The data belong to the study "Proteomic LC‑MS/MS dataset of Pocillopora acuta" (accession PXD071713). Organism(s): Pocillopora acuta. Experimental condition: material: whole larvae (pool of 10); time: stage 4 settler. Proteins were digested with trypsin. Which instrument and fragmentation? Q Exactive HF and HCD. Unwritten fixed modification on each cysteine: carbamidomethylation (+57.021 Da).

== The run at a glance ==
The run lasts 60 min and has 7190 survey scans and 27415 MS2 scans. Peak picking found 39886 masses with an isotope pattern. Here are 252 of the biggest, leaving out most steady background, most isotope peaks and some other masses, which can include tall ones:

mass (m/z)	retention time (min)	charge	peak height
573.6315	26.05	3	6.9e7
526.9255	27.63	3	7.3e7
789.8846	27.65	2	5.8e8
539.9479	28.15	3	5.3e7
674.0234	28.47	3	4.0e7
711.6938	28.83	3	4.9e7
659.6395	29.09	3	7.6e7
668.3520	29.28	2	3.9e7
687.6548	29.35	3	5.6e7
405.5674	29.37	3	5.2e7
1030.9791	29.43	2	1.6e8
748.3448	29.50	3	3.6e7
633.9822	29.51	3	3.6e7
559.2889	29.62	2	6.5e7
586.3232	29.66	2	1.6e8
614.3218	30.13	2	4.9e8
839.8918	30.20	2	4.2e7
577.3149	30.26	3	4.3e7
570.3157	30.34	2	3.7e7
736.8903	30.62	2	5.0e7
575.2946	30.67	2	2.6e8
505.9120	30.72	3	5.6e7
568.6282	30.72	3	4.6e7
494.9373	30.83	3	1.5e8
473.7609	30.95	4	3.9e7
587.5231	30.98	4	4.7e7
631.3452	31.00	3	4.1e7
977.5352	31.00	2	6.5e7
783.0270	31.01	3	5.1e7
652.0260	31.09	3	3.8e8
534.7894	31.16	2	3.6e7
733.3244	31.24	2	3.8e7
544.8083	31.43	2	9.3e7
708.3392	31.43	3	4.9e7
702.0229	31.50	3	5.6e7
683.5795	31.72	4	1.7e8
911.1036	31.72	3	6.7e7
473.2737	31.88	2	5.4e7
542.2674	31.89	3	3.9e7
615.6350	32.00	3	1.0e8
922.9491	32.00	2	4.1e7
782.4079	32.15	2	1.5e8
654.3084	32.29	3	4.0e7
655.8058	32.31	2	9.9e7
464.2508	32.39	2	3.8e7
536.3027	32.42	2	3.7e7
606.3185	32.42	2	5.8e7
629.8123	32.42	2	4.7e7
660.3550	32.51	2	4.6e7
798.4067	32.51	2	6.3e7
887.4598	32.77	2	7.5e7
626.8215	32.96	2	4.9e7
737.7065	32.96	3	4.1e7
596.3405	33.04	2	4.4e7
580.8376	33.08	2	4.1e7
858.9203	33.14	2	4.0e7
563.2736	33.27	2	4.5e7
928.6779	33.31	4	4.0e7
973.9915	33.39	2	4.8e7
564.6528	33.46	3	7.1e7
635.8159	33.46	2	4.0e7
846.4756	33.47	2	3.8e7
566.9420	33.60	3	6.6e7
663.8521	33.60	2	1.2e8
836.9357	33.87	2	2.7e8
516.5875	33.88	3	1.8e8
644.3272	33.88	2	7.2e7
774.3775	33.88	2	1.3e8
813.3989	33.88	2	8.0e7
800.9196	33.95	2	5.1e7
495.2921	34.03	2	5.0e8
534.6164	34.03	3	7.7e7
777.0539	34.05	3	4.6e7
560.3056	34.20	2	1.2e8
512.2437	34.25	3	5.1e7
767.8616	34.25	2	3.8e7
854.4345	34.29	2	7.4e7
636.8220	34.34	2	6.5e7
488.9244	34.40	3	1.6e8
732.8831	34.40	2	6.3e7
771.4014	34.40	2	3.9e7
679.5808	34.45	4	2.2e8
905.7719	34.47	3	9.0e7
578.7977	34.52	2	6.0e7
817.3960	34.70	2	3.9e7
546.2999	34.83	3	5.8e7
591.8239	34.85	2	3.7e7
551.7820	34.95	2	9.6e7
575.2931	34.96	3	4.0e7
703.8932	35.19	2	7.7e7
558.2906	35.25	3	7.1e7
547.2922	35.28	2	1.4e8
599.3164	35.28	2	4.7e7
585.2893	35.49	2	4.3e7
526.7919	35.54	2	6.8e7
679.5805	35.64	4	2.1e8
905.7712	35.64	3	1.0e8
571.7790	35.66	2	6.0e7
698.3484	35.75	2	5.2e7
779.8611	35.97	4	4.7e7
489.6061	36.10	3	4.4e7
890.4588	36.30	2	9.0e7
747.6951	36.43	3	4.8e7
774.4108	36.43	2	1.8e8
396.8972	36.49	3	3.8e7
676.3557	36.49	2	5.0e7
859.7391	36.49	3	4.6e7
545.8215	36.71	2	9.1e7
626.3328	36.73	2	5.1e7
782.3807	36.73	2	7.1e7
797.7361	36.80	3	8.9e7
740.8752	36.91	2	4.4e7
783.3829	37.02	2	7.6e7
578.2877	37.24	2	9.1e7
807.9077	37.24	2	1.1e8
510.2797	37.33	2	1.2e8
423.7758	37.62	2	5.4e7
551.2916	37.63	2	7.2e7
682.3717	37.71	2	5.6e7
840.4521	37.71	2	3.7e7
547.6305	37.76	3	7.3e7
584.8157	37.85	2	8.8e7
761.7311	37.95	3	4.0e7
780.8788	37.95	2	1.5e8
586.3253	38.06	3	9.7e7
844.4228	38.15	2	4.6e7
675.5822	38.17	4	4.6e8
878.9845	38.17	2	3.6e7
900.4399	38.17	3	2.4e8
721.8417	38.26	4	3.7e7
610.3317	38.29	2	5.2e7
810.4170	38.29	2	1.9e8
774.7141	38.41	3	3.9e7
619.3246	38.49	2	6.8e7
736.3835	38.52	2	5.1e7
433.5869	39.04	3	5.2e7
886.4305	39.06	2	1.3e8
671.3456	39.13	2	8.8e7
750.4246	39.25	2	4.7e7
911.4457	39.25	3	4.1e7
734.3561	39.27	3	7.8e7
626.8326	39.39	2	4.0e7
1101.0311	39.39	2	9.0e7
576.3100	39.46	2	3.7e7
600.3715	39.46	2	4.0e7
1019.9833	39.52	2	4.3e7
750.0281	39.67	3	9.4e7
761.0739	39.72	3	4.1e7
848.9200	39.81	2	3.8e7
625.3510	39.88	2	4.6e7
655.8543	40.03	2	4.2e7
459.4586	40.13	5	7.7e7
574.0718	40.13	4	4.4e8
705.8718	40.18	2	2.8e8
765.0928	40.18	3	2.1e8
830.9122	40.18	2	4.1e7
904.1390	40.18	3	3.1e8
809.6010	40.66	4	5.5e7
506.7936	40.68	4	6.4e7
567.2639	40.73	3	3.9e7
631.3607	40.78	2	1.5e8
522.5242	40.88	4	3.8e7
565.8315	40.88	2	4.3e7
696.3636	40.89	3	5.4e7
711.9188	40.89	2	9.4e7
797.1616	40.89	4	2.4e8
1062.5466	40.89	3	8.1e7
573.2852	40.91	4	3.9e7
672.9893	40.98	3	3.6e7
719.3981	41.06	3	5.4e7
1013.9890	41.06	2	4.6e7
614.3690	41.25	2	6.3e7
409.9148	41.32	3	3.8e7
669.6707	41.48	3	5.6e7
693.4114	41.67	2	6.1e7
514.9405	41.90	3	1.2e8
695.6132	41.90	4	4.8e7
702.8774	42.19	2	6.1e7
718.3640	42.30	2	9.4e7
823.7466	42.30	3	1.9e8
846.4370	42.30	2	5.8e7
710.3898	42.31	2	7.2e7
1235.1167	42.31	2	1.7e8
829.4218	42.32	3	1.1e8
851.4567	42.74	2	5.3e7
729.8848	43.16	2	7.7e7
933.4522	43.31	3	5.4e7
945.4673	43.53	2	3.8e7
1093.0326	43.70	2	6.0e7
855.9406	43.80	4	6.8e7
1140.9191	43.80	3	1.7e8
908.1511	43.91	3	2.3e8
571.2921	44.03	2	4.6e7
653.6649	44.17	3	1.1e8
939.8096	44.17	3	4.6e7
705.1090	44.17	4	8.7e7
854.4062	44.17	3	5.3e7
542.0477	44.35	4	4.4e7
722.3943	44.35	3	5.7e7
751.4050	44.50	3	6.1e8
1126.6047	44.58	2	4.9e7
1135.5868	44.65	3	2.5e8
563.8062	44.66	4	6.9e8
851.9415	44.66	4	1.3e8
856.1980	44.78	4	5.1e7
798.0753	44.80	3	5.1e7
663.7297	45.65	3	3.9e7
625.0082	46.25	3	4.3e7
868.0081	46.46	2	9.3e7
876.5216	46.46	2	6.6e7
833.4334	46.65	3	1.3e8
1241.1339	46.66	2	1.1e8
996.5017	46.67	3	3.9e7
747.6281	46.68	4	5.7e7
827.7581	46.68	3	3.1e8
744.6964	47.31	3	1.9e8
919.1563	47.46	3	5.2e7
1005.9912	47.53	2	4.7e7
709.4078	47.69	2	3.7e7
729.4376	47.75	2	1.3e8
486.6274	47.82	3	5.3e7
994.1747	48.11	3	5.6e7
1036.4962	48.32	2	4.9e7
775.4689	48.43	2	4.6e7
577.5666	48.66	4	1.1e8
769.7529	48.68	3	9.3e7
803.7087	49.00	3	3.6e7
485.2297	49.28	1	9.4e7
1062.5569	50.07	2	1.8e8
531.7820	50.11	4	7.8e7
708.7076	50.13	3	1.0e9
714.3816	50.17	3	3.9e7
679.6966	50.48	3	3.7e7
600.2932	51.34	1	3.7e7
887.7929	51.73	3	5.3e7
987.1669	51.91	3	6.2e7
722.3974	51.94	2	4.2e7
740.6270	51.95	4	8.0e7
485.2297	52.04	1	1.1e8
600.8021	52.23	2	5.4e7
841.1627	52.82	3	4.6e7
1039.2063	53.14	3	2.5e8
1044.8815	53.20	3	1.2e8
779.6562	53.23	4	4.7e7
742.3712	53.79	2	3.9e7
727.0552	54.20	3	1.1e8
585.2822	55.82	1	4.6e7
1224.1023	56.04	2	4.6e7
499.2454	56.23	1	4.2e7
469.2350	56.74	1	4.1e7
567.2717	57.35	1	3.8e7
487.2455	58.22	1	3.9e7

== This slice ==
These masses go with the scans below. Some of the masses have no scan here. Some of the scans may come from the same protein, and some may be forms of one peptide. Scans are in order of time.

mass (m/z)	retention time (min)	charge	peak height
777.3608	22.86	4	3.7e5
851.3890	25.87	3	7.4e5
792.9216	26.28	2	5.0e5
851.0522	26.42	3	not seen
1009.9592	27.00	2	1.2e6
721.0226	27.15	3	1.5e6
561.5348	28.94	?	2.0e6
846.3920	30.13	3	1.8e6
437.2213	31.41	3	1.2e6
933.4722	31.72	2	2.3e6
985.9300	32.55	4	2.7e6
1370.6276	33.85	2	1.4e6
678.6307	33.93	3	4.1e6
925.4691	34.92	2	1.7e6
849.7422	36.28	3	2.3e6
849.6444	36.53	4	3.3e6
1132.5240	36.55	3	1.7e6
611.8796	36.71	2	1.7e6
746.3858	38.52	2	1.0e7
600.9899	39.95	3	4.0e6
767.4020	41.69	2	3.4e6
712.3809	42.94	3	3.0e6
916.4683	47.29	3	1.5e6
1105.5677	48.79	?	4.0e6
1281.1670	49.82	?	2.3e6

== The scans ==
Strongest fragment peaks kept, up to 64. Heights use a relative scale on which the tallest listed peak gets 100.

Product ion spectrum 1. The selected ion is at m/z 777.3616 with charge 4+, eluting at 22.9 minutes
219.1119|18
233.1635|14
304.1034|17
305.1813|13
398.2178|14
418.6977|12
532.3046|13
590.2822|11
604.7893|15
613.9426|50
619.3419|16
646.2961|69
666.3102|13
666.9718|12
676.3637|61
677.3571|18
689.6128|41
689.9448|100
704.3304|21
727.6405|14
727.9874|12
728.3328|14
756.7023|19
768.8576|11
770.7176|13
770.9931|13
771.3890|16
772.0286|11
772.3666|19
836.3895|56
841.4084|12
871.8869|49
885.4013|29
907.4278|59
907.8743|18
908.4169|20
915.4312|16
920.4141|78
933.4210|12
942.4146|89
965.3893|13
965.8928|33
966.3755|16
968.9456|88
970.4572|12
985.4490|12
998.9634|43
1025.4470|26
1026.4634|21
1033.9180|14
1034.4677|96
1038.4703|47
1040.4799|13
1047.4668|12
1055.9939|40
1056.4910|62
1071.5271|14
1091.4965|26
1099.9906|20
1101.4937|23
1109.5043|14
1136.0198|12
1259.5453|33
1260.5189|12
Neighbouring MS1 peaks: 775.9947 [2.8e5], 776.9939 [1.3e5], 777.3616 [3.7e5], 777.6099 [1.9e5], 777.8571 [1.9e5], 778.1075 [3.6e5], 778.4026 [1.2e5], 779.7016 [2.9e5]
Ion assignments: {"y3": 305.1813, "y6": 532.3046, "y7": 619.3419, "y8": 676.3637, "y9": 836.3895, "y9^2+": 418.6977, "y10": 907.4278, "y11": 1038.4703, "y12": 1109.5043, "b14^2+": 728.3328, "b17^2+": 885.4013, "b18^2+": 942.4146, "b19^2+": 998.9634, "b19^3+": 666.3102, "b20^2+": 1034.4677, "b21^2+": 1099.9906, "y12-18": 1091.4965, "b18-18^2+": 933.4210}
Peptide: MGTLQHSSSSERPGQGENLAMACGSGGLSAK via the M+1 peak - 90%

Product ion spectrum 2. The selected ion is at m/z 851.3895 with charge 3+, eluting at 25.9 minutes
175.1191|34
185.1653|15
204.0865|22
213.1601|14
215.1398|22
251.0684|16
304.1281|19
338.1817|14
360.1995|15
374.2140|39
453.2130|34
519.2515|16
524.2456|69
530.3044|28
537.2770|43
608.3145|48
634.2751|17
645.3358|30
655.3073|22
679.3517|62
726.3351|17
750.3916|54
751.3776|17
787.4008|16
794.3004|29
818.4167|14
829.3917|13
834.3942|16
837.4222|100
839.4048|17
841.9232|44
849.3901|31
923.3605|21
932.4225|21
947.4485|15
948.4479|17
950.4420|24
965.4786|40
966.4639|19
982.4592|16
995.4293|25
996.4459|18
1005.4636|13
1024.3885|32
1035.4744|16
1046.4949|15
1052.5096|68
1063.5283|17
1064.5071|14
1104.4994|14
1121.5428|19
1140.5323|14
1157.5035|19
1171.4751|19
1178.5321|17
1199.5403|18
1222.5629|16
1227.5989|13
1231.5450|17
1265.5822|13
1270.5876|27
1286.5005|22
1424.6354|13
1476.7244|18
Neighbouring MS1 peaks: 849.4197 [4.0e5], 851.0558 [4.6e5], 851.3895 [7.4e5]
Ion assignments: {"y1": 175.1191, "y3": 374.2140, "y4": 537.2770, "y5": 608.3145, "y6": 679.3517, "y7": 750.3916, "y8": 837.4222, "y9": 965.4786, "y10": 1052.5096, "y11": 1199.5403, "b3": 338.1817, "b4": 453.2130, "b5": 524.2456, "b8": 849.3901, "b9": 950.4420, "b10": 1063.5283, "b12": 1265.5822, "y9-17": 948.4479, "y14-64": 1424.6354, "y19-18^2+": 1005.4636, "b9-18": 932.4225, "int(TL)": 215.1398, "int(PPMTLD)": 655.3073}
Peptide: SIHDAPPMTLDSSM[Oxidation]SQSAAAYAQR via the M+1 peak - 99%

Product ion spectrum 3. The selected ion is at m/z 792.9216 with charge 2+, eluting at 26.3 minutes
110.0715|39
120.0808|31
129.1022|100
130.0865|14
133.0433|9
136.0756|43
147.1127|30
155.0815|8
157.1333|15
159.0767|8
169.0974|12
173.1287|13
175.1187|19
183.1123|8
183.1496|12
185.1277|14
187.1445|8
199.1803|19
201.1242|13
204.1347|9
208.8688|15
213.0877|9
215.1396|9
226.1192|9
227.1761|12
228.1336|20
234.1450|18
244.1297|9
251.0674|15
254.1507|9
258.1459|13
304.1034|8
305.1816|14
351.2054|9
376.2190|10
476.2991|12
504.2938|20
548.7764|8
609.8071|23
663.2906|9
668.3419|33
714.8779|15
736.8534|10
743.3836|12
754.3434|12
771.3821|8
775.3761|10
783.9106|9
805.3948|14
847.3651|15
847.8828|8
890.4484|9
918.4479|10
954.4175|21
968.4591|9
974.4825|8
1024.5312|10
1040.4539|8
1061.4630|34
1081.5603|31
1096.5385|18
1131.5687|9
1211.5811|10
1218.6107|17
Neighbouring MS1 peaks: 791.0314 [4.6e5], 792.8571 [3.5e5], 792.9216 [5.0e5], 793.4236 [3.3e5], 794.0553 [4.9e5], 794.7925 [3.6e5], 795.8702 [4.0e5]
Ion assignments: {"y1": 147.1127, "y2": 234.1450, "y3": 305.1816, "y4": 376.2190, "y10": 1024.5312, "y11": 1081.5603, "y12": 1218.6107, "y12^2+": 609.8071, "y14^2+": 714.8779, "y15^2+": 743.3836, "b3": 254.1507, "b5": 504.2938, "b11": 1096.5385, "b11^2+": 548.7764, "y1-17": 130.0865, "a2": 129.1022, "a5": 476.2991, "prec-18^2+": 783.9106, "int(GP)": 155.0815, "int(LA-28)": 157.1333, "int(AS)": 159.0767, "int(SL-28)": 173.1287, "int(SL-18)": 183.1123, "int(LA)": 185.1277, "int(SL)": 201.1242, "imm. H": 110.0715, "imm. Y": 136.0756}
Peptide: VGPLHGGVEYSLAASK - 99%

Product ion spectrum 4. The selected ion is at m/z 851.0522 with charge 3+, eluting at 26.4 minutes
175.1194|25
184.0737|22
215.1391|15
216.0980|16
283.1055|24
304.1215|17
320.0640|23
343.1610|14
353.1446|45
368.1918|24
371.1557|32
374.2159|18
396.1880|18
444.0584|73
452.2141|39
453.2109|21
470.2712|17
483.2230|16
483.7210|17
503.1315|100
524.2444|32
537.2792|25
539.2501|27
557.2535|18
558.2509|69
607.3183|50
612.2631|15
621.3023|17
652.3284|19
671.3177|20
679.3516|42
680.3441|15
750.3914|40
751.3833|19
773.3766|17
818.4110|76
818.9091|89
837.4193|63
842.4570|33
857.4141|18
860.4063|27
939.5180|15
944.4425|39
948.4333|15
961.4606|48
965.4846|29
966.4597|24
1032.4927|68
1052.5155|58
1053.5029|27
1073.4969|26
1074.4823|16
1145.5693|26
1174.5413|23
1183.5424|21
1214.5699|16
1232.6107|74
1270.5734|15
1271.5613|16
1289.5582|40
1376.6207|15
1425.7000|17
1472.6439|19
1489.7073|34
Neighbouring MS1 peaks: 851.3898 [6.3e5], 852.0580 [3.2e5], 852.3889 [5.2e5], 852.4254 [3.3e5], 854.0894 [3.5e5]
Ion assignments: {"y1": 175.1194, "y3": 374.2159, "y4": 537.2792, "y6": 679.3516, "y7": 750.3914, "y8": 837.4193, "y9": 965.4846, "y10": 1052.5155, "y11": 1183.5424, "y12": 1270.5734, "y14": 1472.6439, "b4": 453.2109, "b5": 524.2444, "b6": 621.3023, "b9^2+": 483.7210, "b9-18": 948.4333}
Peptide: SIHDAPPM[Oxidation]TLDSSMSQSAAAYAQR - 99%

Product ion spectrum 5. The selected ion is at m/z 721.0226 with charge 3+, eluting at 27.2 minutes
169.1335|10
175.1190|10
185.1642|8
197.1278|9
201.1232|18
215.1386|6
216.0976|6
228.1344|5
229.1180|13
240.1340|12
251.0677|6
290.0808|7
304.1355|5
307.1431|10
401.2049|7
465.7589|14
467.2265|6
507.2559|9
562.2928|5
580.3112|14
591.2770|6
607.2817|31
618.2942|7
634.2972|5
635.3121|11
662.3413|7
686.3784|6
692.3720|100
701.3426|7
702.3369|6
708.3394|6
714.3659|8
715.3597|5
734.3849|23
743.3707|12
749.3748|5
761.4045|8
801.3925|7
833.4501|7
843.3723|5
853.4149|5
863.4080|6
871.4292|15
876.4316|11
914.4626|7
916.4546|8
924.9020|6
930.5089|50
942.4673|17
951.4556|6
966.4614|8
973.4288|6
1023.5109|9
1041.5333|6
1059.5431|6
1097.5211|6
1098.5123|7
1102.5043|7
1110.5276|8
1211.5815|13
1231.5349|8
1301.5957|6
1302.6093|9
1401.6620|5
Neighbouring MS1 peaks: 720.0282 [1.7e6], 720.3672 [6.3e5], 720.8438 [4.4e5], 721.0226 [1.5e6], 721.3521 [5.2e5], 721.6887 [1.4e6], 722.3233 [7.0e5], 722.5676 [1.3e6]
Ion assignments: {"y2": 307.1431, "y4": 507.2559, "y5": 635.3121, "y6": 734.3849, "y7": 833.4501, "y8": 930.5089, "y8^2+": 465.7589, "y9": 1059.5431, "b2": 229.1180, "b4": 467.2265, "b5": 580.3112, "b6": 743.3707, "b7": 871.4292, "b8": 942.4673, "b9": 1102.5043, "b10": 1231.5349, "y5-17": 618.2942, "y9-18": 1041.5333, "y12-17": 1401.6620, "y12-17^2+": 701.3426, "b5-18": 562.2928, "b7-18": 853.4149, "a2": 201.1232}
Peptide: IDHTLYQACEPVVQTVCK - 90%

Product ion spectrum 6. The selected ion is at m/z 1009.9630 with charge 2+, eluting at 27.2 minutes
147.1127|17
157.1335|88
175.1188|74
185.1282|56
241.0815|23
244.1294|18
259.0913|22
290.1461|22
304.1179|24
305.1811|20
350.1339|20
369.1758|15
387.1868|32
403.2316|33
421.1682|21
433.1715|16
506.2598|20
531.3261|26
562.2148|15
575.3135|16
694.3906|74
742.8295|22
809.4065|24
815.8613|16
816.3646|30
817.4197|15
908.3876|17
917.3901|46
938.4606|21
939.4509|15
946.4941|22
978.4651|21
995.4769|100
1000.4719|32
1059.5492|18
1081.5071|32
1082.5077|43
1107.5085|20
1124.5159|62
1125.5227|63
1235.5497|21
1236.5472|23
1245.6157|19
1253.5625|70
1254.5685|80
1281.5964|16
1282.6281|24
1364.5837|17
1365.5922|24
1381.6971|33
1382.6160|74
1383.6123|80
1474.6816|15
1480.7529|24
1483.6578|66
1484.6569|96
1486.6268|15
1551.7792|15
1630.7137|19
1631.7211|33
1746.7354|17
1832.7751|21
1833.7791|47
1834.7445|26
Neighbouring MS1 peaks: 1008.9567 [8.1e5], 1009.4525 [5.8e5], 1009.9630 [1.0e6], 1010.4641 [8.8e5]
Ion assignments: {"y1": 175.1188, "y2": 290.1461, "y3": 403.2316, "y4": 531.3261, "y5": 694.3906, "y6": 809.4065, "y7": 938.4606, "y8": 995.4769, "y9": 1124.5159, "y10": 1253.5625, "y11": 1382.6160, "y12": 1483.6578, "y13": 1630.7137, "y13^2+": 815.8613, "y15": 1832.7751, "b2": 185.1282, "b4": 387.1868, "y8-17": 978.4651, "y9-17": 1107.5085, "y10-18": 1235.5497, "y10-17": 1236.5472, "y11-18": 1364.5837, "y11-17": 1365.5922, "y15-17^2+": 908.3876, "b4-18": 369.1758, "a2": 157.1335, "int(EE-18)": 241.0815, "int(EE)": 259.0913, "int(SDF)": 350.1339, "y13^2+ 13C": 816.3646, "y9 13C": 1125.5227, "y10 13C": 1254.5685, "y11 13C": 1383.6123, "y12 13C": 1484.6569, "y13 13C": 1631.7211, "y15 13C": 1833.7791}
Peptide: AISDFTEEEGEDYKLDR via the M+2 peak - 99%

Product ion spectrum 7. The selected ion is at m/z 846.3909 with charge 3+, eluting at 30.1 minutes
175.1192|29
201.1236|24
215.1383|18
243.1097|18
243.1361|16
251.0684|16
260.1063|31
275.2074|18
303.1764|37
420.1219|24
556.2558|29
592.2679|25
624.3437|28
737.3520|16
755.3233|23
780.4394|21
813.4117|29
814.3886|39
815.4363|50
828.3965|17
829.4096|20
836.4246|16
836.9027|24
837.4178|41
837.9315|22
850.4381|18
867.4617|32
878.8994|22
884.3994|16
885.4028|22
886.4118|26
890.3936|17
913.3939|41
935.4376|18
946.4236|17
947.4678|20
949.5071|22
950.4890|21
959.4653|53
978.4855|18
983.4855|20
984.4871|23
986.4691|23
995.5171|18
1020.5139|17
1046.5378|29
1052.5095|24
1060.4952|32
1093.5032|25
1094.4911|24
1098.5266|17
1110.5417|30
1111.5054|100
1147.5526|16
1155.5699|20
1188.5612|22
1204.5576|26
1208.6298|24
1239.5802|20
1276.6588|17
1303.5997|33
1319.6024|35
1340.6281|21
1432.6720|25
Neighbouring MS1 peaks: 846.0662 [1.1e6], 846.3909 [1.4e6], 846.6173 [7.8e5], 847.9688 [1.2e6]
Ion assignments: {"y1": 175.1192, "y2": 303.1764, "y8": 837.4178, "y10": 1052.5095, "b2": 201.1236, "y9-18": 947.4678}
Peptide: SIHDAPPMTLDSSMSQSAAAYAQR via the M+2 peak - 50%

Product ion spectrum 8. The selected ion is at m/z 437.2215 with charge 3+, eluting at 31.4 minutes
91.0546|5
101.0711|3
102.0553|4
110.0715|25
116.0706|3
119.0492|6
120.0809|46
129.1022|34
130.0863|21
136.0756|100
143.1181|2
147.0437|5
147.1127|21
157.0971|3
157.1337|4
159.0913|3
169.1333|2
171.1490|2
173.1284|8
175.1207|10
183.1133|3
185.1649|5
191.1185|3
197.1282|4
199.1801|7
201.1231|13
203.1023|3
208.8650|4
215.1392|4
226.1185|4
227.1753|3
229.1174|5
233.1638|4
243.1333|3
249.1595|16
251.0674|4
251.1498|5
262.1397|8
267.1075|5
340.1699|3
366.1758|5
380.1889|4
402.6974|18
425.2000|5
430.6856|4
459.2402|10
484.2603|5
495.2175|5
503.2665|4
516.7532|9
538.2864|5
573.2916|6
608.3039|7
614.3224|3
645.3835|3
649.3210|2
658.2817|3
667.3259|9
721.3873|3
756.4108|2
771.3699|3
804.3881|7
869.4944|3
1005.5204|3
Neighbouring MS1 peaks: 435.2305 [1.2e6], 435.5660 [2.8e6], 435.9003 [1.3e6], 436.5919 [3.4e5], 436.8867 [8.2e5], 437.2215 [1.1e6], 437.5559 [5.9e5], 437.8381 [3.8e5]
Ion assignments: {"y1": 147.1127, "y2": 262.1397, "y3": 425.2000, "y4": 538.2864, "y5": 667.3259, "y6": 804.3881, "y6^2+": 402.6974, "y7^2+": 459.2402, "y8^2+": 516.7532, "y9^2+": 573.2916, "b6": 771.3699, "y1-18": 129.1022, "y1-17": 130.0863, "y5-18": 649.3210, "a2": 249.1595, "int(LD-28)": 201.1231, "int(EL-28)": 215.1392, "int(LD)": 229.1174, "int(EL)": 243.1333, "int(LH)": 251.1498, "int(HE)": 267.1075, "int(DLH)": 366.1758, "int(DLHE)": 495.2175, "imm. E": 102.0553, "imm. H": 110.0715, "imm. Y": 136.0756}
Peptide: YLDLHELYDK via the M+1 peak - 99%

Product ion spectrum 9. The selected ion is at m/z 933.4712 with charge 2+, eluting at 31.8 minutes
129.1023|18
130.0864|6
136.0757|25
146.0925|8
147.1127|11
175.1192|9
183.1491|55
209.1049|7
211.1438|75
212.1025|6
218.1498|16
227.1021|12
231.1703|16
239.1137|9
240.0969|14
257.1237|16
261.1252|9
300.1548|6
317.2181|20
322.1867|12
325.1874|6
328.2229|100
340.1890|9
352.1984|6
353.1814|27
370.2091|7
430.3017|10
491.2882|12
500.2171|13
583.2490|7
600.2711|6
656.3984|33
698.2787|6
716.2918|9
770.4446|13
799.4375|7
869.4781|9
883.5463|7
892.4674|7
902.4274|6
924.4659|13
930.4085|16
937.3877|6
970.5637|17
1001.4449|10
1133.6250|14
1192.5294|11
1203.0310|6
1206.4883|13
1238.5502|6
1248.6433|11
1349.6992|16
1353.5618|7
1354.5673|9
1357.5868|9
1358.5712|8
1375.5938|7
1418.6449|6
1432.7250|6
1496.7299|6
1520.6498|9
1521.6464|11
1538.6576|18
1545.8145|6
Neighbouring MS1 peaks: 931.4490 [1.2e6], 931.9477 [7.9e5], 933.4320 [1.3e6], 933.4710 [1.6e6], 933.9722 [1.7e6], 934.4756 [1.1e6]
Ion assignments: {"y1": 147.1127, "y2": 218.1498, "y3": 317.2181, "y4": 430.3017, "y6": 656.3984, "y7": 770.4446, "y9": 970.5637, "y10": 1133.6250, "y11": 1248.6433, "y12": 1349.6992, "y13": 1496.7299, "b2": 257.1237, "b3": 370.2091, "y1-18": 129.1023, "y1-17": 130.0864, "y13-64": 1432.7250, "y14-64": 1545.8145, "b2-18": 239.1137, "b2-17": 240.0969, "b3-18": 352.1984, "b3-17": 353.1814, "b4-17": 500.2171, "b6-17": 716.2918, "b10-18": 1192.5294, "prec-18^2+": 924.4659, "int(LNP)": 325.1874, "int(PEI)": 340.1890, "imm. Y": 136.0757}
Peptide: QQLM[Oxidation]TDYSLNPEIVAK - 99%

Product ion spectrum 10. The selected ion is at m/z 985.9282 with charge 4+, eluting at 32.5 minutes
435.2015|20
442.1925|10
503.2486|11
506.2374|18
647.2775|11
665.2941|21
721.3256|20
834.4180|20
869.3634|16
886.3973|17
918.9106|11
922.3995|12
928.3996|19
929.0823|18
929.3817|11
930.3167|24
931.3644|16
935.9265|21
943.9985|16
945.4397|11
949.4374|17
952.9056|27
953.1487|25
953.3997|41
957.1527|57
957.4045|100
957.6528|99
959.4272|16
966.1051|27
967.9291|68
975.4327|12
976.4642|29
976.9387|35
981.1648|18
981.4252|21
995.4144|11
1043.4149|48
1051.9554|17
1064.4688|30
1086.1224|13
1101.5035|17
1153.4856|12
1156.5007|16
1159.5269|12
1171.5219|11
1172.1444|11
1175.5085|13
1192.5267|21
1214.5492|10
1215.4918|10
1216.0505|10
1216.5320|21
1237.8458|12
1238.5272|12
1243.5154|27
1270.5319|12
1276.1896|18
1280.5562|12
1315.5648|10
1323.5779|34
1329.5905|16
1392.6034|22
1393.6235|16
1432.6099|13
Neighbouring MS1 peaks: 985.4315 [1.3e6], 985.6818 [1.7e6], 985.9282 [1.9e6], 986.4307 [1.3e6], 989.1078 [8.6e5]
Ion assignments: {"y3": 435.2015, "y4": 506.2374, "y6": 721.3256, "y7": 834.4180, "y8": 949.4374, "y9": 1064.4688, "y10": 1192.5267, "y11": 1329.5905, "y11^2+": 665.2941, "y16^2+": 995.4144, "y17^2+": 1051.9554, "y18^2+": 1101.5035, "y20^2+": 1216.0505, "y22^2+": 1323.5779, "y24^3+": 966.1051, "y29^3+": 1171.5219, "y31^3+": 1243.5154, "y32^4+": 957.1527, "b8": 928.3996, "b9": 1043.4149, "b10": 1156.5007, "b11^2+": 647.2775, "b15^2+": 869.3634, "b16^2+": 918.9106, "b17^2+": 975.4327, "y10-17": 1175.5085, "y15-17^2+": 922.3995, "prec-17^4+": 981.1648, "int(PSEQ)": 442.1925, "y32^4+ 13C": 957.4045, "y32^4+ 13C2": 957.6528}
Peptide: IPSEQEDEDIHSQNDVLECLEEHQDDLSQACQK via the M+2 peak - 98%

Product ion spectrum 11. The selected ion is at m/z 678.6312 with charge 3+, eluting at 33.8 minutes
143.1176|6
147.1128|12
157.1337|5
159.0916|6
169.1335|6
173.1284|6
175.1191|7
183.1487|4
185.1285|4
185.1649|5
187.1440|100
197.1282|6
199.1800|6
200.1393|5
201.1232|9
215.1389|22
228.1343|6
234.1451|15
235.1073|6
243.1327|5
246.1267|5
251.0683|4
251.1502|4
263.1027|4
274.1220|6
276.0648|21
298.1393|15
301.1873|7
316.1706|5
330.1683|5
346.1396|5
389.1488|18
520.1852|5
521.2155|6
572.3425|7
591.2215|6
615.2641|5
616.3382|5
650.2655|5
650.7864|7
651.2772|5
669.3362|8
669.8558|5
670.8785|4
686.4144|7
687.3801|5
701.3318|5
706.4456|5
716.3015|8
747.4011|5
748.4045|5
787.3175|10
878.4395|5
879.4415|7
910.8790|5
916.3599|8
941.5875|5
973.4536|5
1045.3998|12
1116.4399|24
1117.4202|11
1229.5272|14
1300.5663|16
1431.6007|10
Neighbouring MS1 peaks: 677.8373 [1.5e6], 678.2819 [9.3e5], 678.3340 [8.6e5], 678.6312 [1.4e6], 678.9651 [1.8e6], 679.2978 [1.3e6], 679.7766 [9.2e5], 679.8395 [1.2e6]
Ion assignments: {"y1": 147.1128, "y2": 234.1451, "y5": 521.2155, "y6": 650.2655, "y7": 787.3175, "y8": 916.3599, "y9": 1045.3998, "y10": 1116.4399, "y11": 1229.5272, "y11^2+": 615.2641, "y12": 1300.5663, "y12^2+": 650.7864, "y13": 1431.6007, "y13^2+": 716.3015, "b2": 215.1389, "b3": 330.1683, "b2-18": 197.1282, "a2": 187.1440, "int(AL-28)": 157.1337, "int(AL)": 185.1285, "int(CL-28)": 246.1267, "int(CL)": 274.1220, "int(DC)": 276.0648, "int(LMA)": 316.1706, "int(IDC)": 389.1488, "int(DCLM)": 520.1852}
Peptide: TIDCLMALAEEHEGDDSK - 99%

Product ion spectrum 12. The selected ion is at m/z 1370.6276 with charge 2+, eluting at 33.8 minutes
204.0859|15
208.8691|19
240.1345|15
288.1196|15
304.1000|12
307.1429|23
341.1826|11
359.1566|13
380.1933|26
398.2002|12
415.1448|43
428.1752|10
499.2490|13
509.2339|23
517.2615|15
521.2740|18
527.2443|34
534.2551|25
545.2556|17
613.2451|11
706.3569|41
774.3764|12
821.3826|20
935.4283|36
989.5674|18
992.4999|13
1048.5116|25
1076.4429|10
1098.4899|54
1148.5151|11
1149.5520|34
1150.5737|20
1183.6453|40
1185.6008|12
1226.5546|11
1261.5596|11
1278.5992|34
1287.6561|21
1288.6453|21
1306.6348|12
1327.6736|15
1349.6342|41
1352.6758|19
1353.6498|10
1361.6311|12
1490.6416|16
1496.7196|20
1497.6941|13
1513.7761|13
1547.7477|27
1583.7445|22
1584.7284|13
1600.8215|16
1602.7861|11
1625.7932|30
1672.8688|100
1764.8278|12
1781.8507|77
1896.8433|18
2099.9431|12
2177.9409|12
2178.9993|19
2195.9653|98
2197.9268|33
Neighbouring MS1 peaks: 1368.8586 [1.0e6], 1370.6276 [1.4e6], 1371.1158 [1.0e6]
Ion assignments: {"y2": 307.1429, "y4": 521.2740, "y6": 706.3569, "y7": 821.3826, "y8": 935.4283, "y9": 1048.5116, "y10": 1149.5520, "y11": 1278.5992, "y12": 1349.6342, "y13": 1496.7196, "y14": 1583.7445, "y16": 1781.8507, "y17": 1896.8433, "y20": 2195.9653, "y20^2+": 1098.4899, "b4": 359.1566, "b6": 545.2556, "y11-17": 1261.5596, "y16-17": 1764.8278, "y20-18": 2177.9409, "b5-18": 428.1752, "b6-18": 527.2443, "a6": 517.2615, "prec-18^2+": 1361.6311, "int(TGE)": 288.1196, "int(PSDD)": 415.1448, "int(PSDDPT)": 613.2451}
Peptide: ATGESVPSDDPTSFAETLNDGQTLCK - 90%

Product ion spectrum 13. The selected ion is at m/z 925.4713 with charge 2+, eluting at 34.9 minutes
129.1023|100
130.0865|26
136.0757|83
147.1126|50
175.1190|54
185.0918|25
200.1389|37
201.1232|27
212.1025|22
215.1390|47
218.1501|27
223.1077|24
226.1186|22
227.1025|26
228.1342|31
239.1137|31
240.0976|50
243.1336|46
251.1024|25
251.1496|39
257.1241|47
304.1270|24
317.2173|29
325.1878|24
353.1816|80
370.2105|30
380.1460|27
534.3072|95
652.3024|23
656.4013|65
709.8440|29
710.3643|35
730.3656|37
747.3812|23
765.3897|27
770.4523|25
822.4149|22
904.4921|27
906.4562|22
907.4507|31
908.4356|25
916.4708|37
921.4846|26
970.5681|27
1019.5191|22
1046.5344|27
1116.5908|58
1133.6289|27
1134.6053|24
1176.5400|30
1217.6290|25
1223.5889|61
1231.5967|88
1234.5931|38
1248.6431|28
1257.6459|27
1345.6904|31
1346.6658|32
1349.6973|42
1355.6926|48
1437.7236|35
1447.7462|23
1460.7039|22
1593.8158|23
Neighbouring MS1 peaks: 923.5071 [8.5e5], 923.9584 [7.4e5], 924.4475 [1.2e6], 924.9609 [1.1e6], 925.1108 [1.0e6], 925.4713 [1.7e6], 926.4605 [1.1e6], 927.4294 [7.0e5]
Relative to scan 9, this peptide measures about 16.00 Da lighter. Recurring here: scan 9's y2, y3, y6, y7, y9, y10, y11 and y12.
Ion assignments: {"y1": 147.1126, "y2": 218.1501, "y3": 317.2173, "y6": 656.4013, "y7": 770.4523, "y9": 970.5681, "y10": 1133.6289, "y11": 1248.6431, "y12": 1349.6973, "y14": 1593.8158, "b2": 257.1241, "b3": 370.2105, "y1-18": 129.1023, "y1-17": 130.0865, "y2-18": 200.1389, "y2-17": 201.1232, "y10-17": 1116.5908, "y11-17": 1231.5967, "b2-18": 239.1137, "b2-17": 240.0976, "b3-17": 353.1816, "b10-18": 1176.5400, "prec-18^2+": 916.4708, "int(LNP)": 325.1878, "int(TDY)": 380.1460, "imm. Y": 136.0757}
Peptide: QQLMTDYSLNPEIVAK - 99%

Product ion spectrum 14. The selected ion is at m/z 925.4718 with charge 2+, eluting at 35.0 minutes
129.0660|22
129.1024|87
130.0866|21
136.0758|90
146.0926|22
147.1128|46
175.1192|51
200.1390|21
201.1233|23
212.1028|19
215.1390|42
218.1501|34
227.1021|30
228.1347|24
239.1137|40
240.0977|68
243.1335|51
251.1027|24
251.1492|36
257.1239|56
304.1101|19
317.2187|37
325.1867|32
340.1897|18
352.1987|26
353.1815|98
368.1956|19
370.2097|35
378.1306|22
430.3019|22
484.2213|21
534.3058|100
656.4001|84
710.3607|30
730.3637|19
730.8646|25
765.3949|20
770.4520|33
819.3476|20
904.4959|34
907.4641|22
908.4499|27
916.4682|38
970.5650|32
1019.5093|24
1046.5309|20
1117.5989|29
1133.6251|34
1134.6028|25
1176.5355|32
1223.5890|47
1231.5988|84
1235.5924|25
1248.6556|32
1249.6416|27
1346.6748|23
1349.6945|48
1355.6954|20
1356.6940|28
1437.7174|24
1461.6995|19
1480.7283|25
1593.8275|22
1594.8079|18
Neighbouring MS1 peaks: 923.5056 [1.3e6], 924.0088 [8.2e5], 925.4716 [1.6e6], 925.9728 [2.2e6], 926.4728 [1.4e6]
Same precursor as scan 13 and at about the same time. The peaks in common include that scan's y3, y6, y7, y9, y10, y11, y12 and y14.
Ion assignments: {"y1": 147.1128, "y2": 218.1501, "y3": 317.2187, "y4": 430.3019, "y6": 656.4001, "y7": 770.4520, "y9": 970.5650, "y10": 1133.6251, "y11": 1248.6556, "y12": 1349.6945, "y13": 1480.7283, "y14": 1593.8275, "b2": 257.1239, "b3": 370.2097, "y1-18": 129.1024, "y1-17": 130.0866, "y2-18": 200.1390, "y2-17": 201.1233, "b2-18": 239.1137, "b2-17": 240.0977, "b3-18": 352.1987, "b3-17": 353.1815, "b4-17": 484.2213, "b10-18": 1176.5355, "prec-18^2+": 916.4682, "int(NP)": 212.1028, "int(EI-28)": 215.1390, "int(PE)": 227.1021, "int(LN)": 228.1347, "int(EI)": 243.1335, "int(YS)": 251.1027, "int(LNP)": 325.1867, "int(PEI)": 340.1897, "imm. Y": 136.0758}
Peptide: QQLMTDYSLNPEIVAK - 99%

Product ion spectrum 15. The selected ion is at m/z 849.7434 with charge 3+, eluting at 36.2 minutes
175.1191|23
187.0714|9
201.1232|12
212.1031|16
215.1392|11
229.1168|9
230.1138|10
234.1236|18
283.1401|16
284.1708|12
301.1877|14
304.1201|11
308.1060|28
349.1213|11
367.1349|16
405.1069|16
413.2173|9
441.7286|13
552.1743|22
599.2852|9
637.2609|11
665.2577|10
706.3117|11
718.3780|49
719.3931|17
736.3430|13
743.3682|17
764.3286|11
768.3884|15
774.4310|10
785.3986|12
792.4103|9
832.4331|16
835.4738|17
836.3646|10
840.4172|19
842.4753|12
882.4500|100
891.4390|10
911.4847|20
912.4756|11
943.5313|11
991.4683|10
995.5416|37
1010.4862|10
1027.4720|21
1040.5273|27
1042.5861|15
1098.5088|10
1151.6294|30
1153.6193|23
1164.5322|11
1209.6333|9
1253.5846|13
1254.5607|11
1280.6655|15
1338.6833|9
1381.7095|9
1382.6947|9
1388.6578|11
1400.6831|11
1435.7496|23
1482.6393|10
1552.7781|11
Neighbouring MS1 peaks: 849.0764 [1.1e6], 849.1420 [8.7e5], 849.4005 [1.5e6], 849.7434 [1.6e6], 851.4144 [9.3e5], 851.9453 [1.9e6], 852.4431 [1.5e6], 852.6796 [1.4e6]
Ion assignments: {"y2": 284.1708, "y3": 413.2173, "y6": 785.3986, "y7": 882.4500, "y7^2+": 441.7286, "y8": 995.5416, "y10": 1151.6294, "y11": 1280.6655, "y12": 1381.7095, "y14": 1552.7781, "y16^2+": 891.4390, "b2": 308.1060, "b4": 552.1743, "b5": 665.2577, "b6": 764.3286, "y14-17^2+": 768.3884, "a5": 637.2609, "int(CED)": 405.1069, "int(PCLVE)": 599.2852, "int(PCLVEH)": 736.3430}
Peptide: FCEDIVTQGNTEGVLPCLVEHK via the M+2 peak - 99%

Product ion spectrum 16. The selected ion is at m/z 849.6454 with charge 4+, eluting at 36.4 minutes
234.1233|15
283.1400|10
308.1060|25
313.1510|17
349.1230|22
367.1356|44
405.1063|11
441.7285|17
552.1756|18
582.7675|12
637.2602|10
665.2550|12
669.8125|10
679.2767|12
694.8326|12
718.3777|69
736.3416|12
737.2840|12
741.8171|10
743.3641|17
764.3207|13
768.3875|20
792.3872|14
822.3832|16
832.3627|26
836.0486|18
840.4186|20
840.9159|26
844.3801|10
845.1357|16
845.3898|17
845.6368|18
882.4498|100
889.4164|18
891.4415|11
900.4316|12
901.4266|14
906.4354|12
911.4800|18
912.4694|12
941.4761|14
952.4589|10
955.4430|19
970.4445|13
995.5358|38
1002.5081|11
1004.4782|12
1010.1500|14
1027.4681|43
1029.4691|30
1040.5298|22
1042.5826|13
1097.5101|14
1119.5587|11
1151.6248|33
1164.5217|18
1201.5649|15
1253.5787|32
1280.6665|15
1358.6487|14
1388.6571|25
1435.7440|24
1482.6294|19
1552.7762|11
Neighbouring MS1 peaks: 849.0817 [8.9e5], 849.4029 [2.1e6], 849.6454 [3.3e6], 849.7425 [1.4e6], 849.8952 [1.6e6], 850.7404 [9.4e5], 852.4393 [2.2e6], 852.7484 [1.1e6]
Ion assignments: {"y7": 882.4498, "y7^2+": 441.7285, "y8": 995.5358, "y10": 1151.6248, "y11": 1280.6665, "y14": 1552.7762, "y15^2+": 840.9159, "y16^2+": 891.4415, "y20^2+": 1119.5587, "prec-17^4+": 845.3898, "int(CED)": 405.1063, "int(FCED)": 552.1756, "int(PCLVEH)": 736.3416, "prec-17^4+ 13C": 845.6368}
Peptide: ACSGM[Oxidation]VTKFCEDIVTQGNTEGVLPCLVEHK - 90%
Probable second peptide in the scan: DNHPNTPLPSGAHFSNLIGCTHGSDYIMWR (4+, m/z 849.40): b3 367.1356, b6 679.2767, y5 768.3875, b8 889.4164, y7 970.4445, y8 1027.4681, y9 1164.5217, b12 1201.5649, y12 1482.6294

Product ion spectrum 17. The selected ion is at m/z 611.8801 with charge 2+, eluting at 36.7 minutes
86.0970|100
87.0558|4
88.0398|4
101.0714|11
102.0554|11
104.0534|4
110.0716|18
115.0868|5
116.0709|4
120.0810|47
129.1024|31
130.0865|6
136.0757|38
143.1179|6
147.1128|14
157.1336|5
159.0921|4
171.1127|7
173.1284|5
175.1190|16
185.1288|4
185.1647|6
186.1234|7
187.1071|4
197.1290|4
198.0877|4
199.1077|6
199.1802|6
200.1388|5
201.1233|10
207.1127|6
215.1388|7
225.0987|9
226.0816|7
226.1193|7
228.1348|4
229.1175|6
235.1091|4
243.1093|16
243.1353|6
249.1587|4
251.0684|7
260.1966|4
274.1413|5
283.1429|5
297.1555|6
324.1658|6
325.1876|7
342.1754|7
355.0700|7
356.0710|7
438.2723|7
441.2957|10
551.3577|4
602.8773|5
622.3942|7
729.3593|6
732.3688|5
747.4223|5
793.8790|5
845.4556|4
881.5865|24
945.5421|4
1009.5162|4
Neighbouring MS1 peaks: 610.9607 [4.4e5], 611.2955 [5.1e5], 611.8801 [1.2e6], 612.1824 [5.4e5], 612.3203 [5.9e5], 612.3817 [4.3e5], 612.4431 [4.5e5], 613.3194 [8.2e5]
Ion assignments: {"y1": 147.1128, "y2": 260.1966, "y8": 881.5865, "y8^2+": 441.2957, "b2": 243.1093, "b3": 342.1754, "y1-18": 129.1024, "y1-17": 130.0865, "b2-18": 225.0987, "b2-17": 226.0816, "b3-18": 324.1658, "b9-18": 945.5421, "a1": 101.0714, "prec-18^2+": 602.8773, "int(VPQ)": 325.1876, "int(PQVL)": 438.2723, "int(PQVLI)": 551.3577, "int(PQVLIA)": 622.3942, "imm. L/I": 86.0970, "imm. N": 87.0558}
Peptide: QNVPQVLIALK - 90%

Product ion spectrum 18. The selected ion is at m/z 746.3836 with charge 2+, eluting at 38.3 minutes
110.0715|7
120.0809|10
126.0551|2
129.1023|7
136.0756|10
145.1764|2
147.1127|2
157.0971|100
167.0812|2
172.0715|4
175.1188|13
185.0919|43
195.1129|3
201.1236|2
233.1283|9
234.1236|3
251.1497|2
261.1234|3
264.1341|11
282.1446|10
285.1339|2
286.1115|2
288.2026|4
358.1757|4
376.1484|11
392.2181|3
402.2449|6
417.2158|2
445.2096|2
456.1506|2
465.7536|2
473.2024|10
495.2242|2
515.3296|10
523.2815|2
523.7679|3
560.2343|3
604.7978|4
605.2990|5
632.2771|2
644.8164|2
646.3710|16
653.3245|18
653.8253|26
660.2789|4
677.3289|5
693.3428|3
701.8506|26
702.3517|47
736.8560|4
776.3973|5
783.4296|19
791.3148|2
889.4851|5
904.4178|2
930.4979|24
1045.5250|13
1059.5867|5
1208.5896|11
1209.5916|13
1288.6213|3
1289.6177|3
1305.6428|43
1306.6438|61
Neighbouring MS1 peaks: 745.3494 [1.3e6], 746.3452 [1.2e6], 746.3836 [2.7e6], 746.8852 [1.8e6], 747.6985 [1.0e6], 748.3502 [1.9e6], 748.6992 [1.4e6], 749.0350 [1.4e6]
Ion assignments: {"y1": 147.1127, "y5": 677.3289, "y6": 776.3973, "y7": 889.4851, "y9": 1059.5867, "b2": 172.0715, "b3": 286.1115, "y1-18": 129.1023, "imm. F": 120.0809}
Peptide: GNNFGLLVCLQEK - 90%

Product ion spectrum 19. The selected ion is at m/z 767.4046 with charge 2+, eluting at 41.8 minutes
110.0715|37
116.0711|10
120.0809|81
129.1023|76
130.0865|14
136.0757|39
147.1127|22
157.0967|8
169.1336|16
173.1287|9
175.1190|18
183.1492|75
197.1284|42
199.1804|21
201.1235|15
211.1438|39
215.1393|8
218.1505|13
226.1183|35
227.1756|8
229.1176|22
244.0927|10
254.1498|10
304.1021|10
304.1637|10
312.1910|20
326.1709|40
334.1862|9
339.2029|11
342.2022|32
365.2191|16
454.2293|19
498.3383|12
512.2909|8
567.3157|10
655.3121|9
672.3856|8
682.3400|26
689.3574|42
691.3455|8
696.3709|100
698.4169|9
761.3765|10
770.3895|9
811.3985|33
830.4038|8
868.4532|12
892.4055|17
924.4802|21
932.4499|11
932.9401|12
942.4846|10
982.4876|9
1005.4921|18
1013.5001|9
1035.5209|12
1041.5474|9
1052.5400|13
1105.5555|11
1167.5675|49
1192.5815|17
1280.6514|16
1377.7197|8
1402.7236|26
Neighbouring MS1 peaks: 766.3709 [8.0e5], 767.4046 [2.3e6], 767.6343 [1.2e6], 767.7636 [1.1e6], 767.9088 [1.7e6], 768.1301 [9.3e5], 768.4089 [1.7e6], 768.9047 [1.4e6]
Ion assignments: {"y1": 147.1127, "y2": 218.1505, "y3": 365.2191, "y4": 512.2909, "y6": 696.3709, "y7": 811.3985, "y8": 924.4802, "y9": 1052.5400, "y10": 1167.5675, "y11": 1280.6514, "y12^2+": 689.3574, "b2": 157.0967, "b3": 254.1498, "y1-17": 130.0865, "y2-17": 201.1235, "y8-17^2+": 454.2293, "y9-17": 1035.5209, "b10-17": 1005.4921, "a2": 129.1023, "int(VP-28)": 169.1336, "int(PL-28)": 183.1492, "int(VP)": 197.1284, "int(PL)": 211.1438, "int(LD)": 229.1176, "int(DQ)": 244.0927, "int(PLD)": 326.1709, "int(PLDQL)": 567.3157, "int(PLDQLD)": 682.3400, "imm. F": 120.0809}
Peptide: GVPLDQLDPSFFAK - 90%

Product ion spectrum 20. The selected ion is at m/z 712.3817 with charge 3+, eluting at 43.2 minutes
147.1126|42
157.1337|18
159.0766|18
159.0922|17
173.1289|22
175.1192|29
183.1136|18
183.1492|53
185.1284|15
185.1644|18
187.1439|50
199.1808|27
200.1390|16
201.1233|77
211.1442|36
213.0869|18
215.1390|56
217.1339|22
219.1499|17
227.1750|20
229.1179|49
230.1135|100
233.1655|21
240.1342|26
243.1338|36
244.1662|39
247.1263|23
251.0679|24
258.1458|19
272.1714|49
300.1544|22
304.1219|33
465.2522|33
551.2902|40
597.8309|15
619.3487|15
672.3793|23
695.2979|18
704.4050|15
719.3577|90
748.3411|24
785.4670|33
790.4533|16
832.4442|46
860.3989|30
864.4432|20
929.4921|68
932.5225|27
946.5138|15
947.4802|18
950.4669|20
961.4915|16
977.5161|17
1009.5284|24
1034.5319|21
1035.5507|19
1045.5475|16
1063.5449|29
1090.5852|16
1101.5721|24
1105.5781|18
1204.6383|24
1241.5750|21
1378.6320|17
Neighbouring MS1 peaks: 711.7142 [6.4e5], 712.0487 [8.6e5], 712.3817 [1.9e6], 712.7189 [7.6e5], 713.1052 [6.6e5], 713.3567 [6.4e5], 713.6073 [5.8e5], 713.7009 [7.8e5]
Ion assignments: {"y1": 147.1126, "y7": 719.3577, "y8": 832.4442, "y9": 929.4921, "y9^2+": 465.2522, "b6": 672.3793, "b7": 785.4670, "b8": 932.5225, "b10": 1090.5852, "b11": 1204.6383, "b2-17": 211.1442, "int(DAL)": 300.1544}
Peptide: KVALEMLFTGNPISADDALK via the M+2 peak - 90%

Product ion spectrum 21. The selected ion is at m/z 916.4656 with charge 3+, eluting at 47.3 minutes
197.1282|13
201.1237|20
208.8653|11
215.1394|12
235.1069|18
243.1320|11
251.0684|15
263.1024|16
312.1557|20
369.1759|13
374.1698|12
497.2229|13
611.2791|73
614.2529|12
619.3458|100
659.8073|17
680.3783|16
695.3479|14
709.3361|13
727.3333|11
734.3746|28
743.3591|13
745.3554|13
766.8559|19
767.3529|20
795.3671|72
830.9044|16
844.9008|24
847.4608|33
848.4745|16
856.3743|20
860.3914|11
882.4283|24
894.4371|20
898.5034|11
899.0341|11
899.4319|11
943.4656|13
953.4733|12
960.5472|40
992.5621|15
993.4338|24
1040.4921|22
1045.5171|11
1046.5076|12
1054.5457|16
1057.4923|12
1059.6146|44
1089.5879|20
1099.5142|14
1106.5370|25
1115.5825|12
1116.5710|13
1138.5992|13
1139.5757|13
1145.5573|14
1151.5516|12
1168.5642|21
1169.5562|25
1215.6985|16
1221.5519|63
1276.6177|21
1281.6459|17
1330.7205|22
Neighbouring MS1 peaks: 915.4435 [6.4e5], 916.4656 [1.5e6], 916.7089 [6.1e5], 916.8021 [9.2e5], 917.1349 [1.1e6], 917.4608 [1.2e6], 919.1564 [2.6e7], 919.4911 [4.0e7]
Ion assignments: {"y3^2+": 197.1282, "y5": 619.3458, "y6": 734.3746, "y7": 847.4608, "y8": 960.5472, "y9": 1059.6146, "y11": 1215.6985, "y12": 1330.7205, "b2": 263.1024, "b5": 614.2529, "b6": 727.3333, "b7": 856.3743, "b8": 993.4338, "b8^2+": 497.2229, "b9": 1106.5370, "b10": 1221.5519, "b10^2+": 611.2791, "b11^2+": 659.8073, "b12^2+": 709.3361, "b13^2+": 766.8559, "b14^2+": 795.3671, "b15^2+": 844.9008, "b16^2+": 894.4371, "a2": 235.1069, "int(IE-28)": 215.1394, "int(IE)": 243.1320, "int(DPV)": 312.1557, "int(PVDG)": 369.1759, "int(PEF)": 374.1698, "b13^2+ 13C": 767.3529}
Peptide: DFVDHIEHIDPVDGVVLIDPEFVK - 99%

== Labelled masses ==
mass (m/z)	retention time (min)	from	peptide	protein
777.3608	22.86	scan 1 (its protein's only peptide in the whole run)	MGTLQHSSSSERPGQGENLAMACGSGGLSAK via the M+1 peak	SCP domain-containing protein (A0A3M6UHR5) (rests on one peptide)
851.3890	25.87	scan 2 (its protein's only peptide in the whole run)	SIHDAPPMTLDSSM[Oxidation]SQSAAAYAQR via the M+1 peak	SCP domain-containing protein (A0A3M6UHR5) (rests on one peptide)
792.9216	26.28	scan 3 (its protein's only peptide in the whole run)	VGPLHGGVEYSLAASK	ER membrane protein complex subunit 7 beta-sandwich domain-containing protein (A0A3M6TPE9) (rests on one peptide)
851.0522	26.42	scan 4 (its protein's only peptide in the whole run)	SIHDAPPM[Oxidation]TLDSSMSQSAAAYAQR	SCP domain-containing protein (A0A3M6UHR5) (rests on one peptide)
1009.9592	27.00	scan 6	AISDFTEEEGEDYKLDR via the M+2 peak	Golgi apparatus protein 1 (A0AAU9W1I3)
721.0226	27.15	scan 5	IDHTLYQACEPVVQTVCK	Golgi apparatus protein 1 (A0AAU9W1I3)
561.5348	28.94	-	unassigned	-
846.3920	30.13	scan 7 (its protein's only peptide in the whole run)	SIHDAPPMTLDSSMSQSAAAYAQR via the M+2 peak (uncertain)	SCP domain-containing protein (A0A3M6UHR5), if the peptide is right (rests on one peptide)
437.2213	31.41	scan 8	YLDLHELYDK via the M+1 peak	Matrin-type domain-containing protein (A0AAU9WNS0)
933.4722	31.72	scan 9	QQLM[Oxidation]TDYSLNPEIVAK	Golgi apparatus protein 1 (A0AAU9W1I3)
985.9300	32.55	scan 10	IPSEQEDEDIHSQNDVLECLEEHQDDLSQACQK via the M+2 peak	Golgi apparatus protein 1 (A0AAU9W1I3)
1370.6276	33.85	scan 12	ATGESVPSDDPTSFAETLNDGQTLCK	Calponin-homology (CH) domain-containing protein (A0A3M6U5D2)
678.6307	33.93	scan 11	TIDCLMALAEEHEGDDSK	Golgi apparatus protein 1 (A0AAU9W1I3)
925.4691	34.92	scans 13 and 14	QQLMTDYSLNPEIVAK	Golgi apparatus protein 1 (A0AAU9W1I3)
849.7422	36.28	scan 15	FCEDIVTQGNTEGVLPCLVEHK via the M+2 peak	Golgi apparatus protein 1 (A0AAU9W1I3)
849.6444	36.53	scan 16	ACSGM[Oxidation]VTKFCEDIVTQGNTEGVLPCLVEHK	Golgi apparatus protein 1 (A0AAU9W1I3)
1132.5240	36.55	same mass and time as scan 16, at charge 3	ACSGM[Oxidation]VTKFCEDIVTQGNTEGVLPCLVEHK	Golgi apparatus protein 1 (A0AAU9W1I3)
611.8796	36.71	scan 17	QNVPQVLIALK	Calponin-homology (CH) domain-containing protein (A0A3M6U5D2)
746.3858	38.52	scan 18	GNNFGLLVCLQEK	Golgi apparatus protein 1 (A0AAU9W1I3)
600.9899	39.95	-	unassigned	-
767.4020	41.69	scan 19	GVPLDQLDPSFFAK	Matrin-type domain-containing protein (A0AAU9WNS0)
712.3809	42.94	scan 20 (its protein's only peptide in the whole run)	KVALEMLFTGNPISADDALK via the M+2 peak	Enoyl-CoA hydratase domain-containing protein 3, mitochondrial (A0AAU9XKB2) (rests on one peptide)
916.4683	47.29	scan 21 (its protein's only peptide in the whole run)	DFVDHIEHIDPVDGVVLIDPEFVK	Arrestin C-terminal-like domain-containing protein (A0A3M6U5A7) (rests on one peptide)
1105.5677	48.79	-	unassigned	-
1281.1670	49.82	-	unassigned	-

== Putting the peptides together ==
- Scans 1, 2 and 4: 2 peptides of SCP domain-containing protein (pdam_00015551, A0A3M6UHR5, Pocillopora damicornis). These scans cover residues 67-97 and 220-243 of its 544 residues. Scan 7 may belong here too.
- Scans 5, 6, 9, 10, 11, 13, 14, 15, 16 and 18: 8 peptides of Golgi apparatus protein 1 (PMEA_00029127, A0AAU9W1I3, Pocillopora meandrina). These scans cover residues 43-55, 160-192, 328-343, 363-380, 404-421, 578-594 and 599-628 of its 1075 residues.
- Scans 8 and 19: 2 peptides of Matrin-type domain-containing protein (PMEA_00009168, A0AAU9WNS0, Pocillopora meandrina). These scans cover residues 139-148 and 290-303 of its 500 residues.
- Scans 12 and 17: 2 peptides of Calponin-homology (CH) domain-containing protein (pdam_00001597, A0A3M6U5D2, Pocillopora damicornis). These scans cover residues 36-61 and 114-124 of its 137 residues.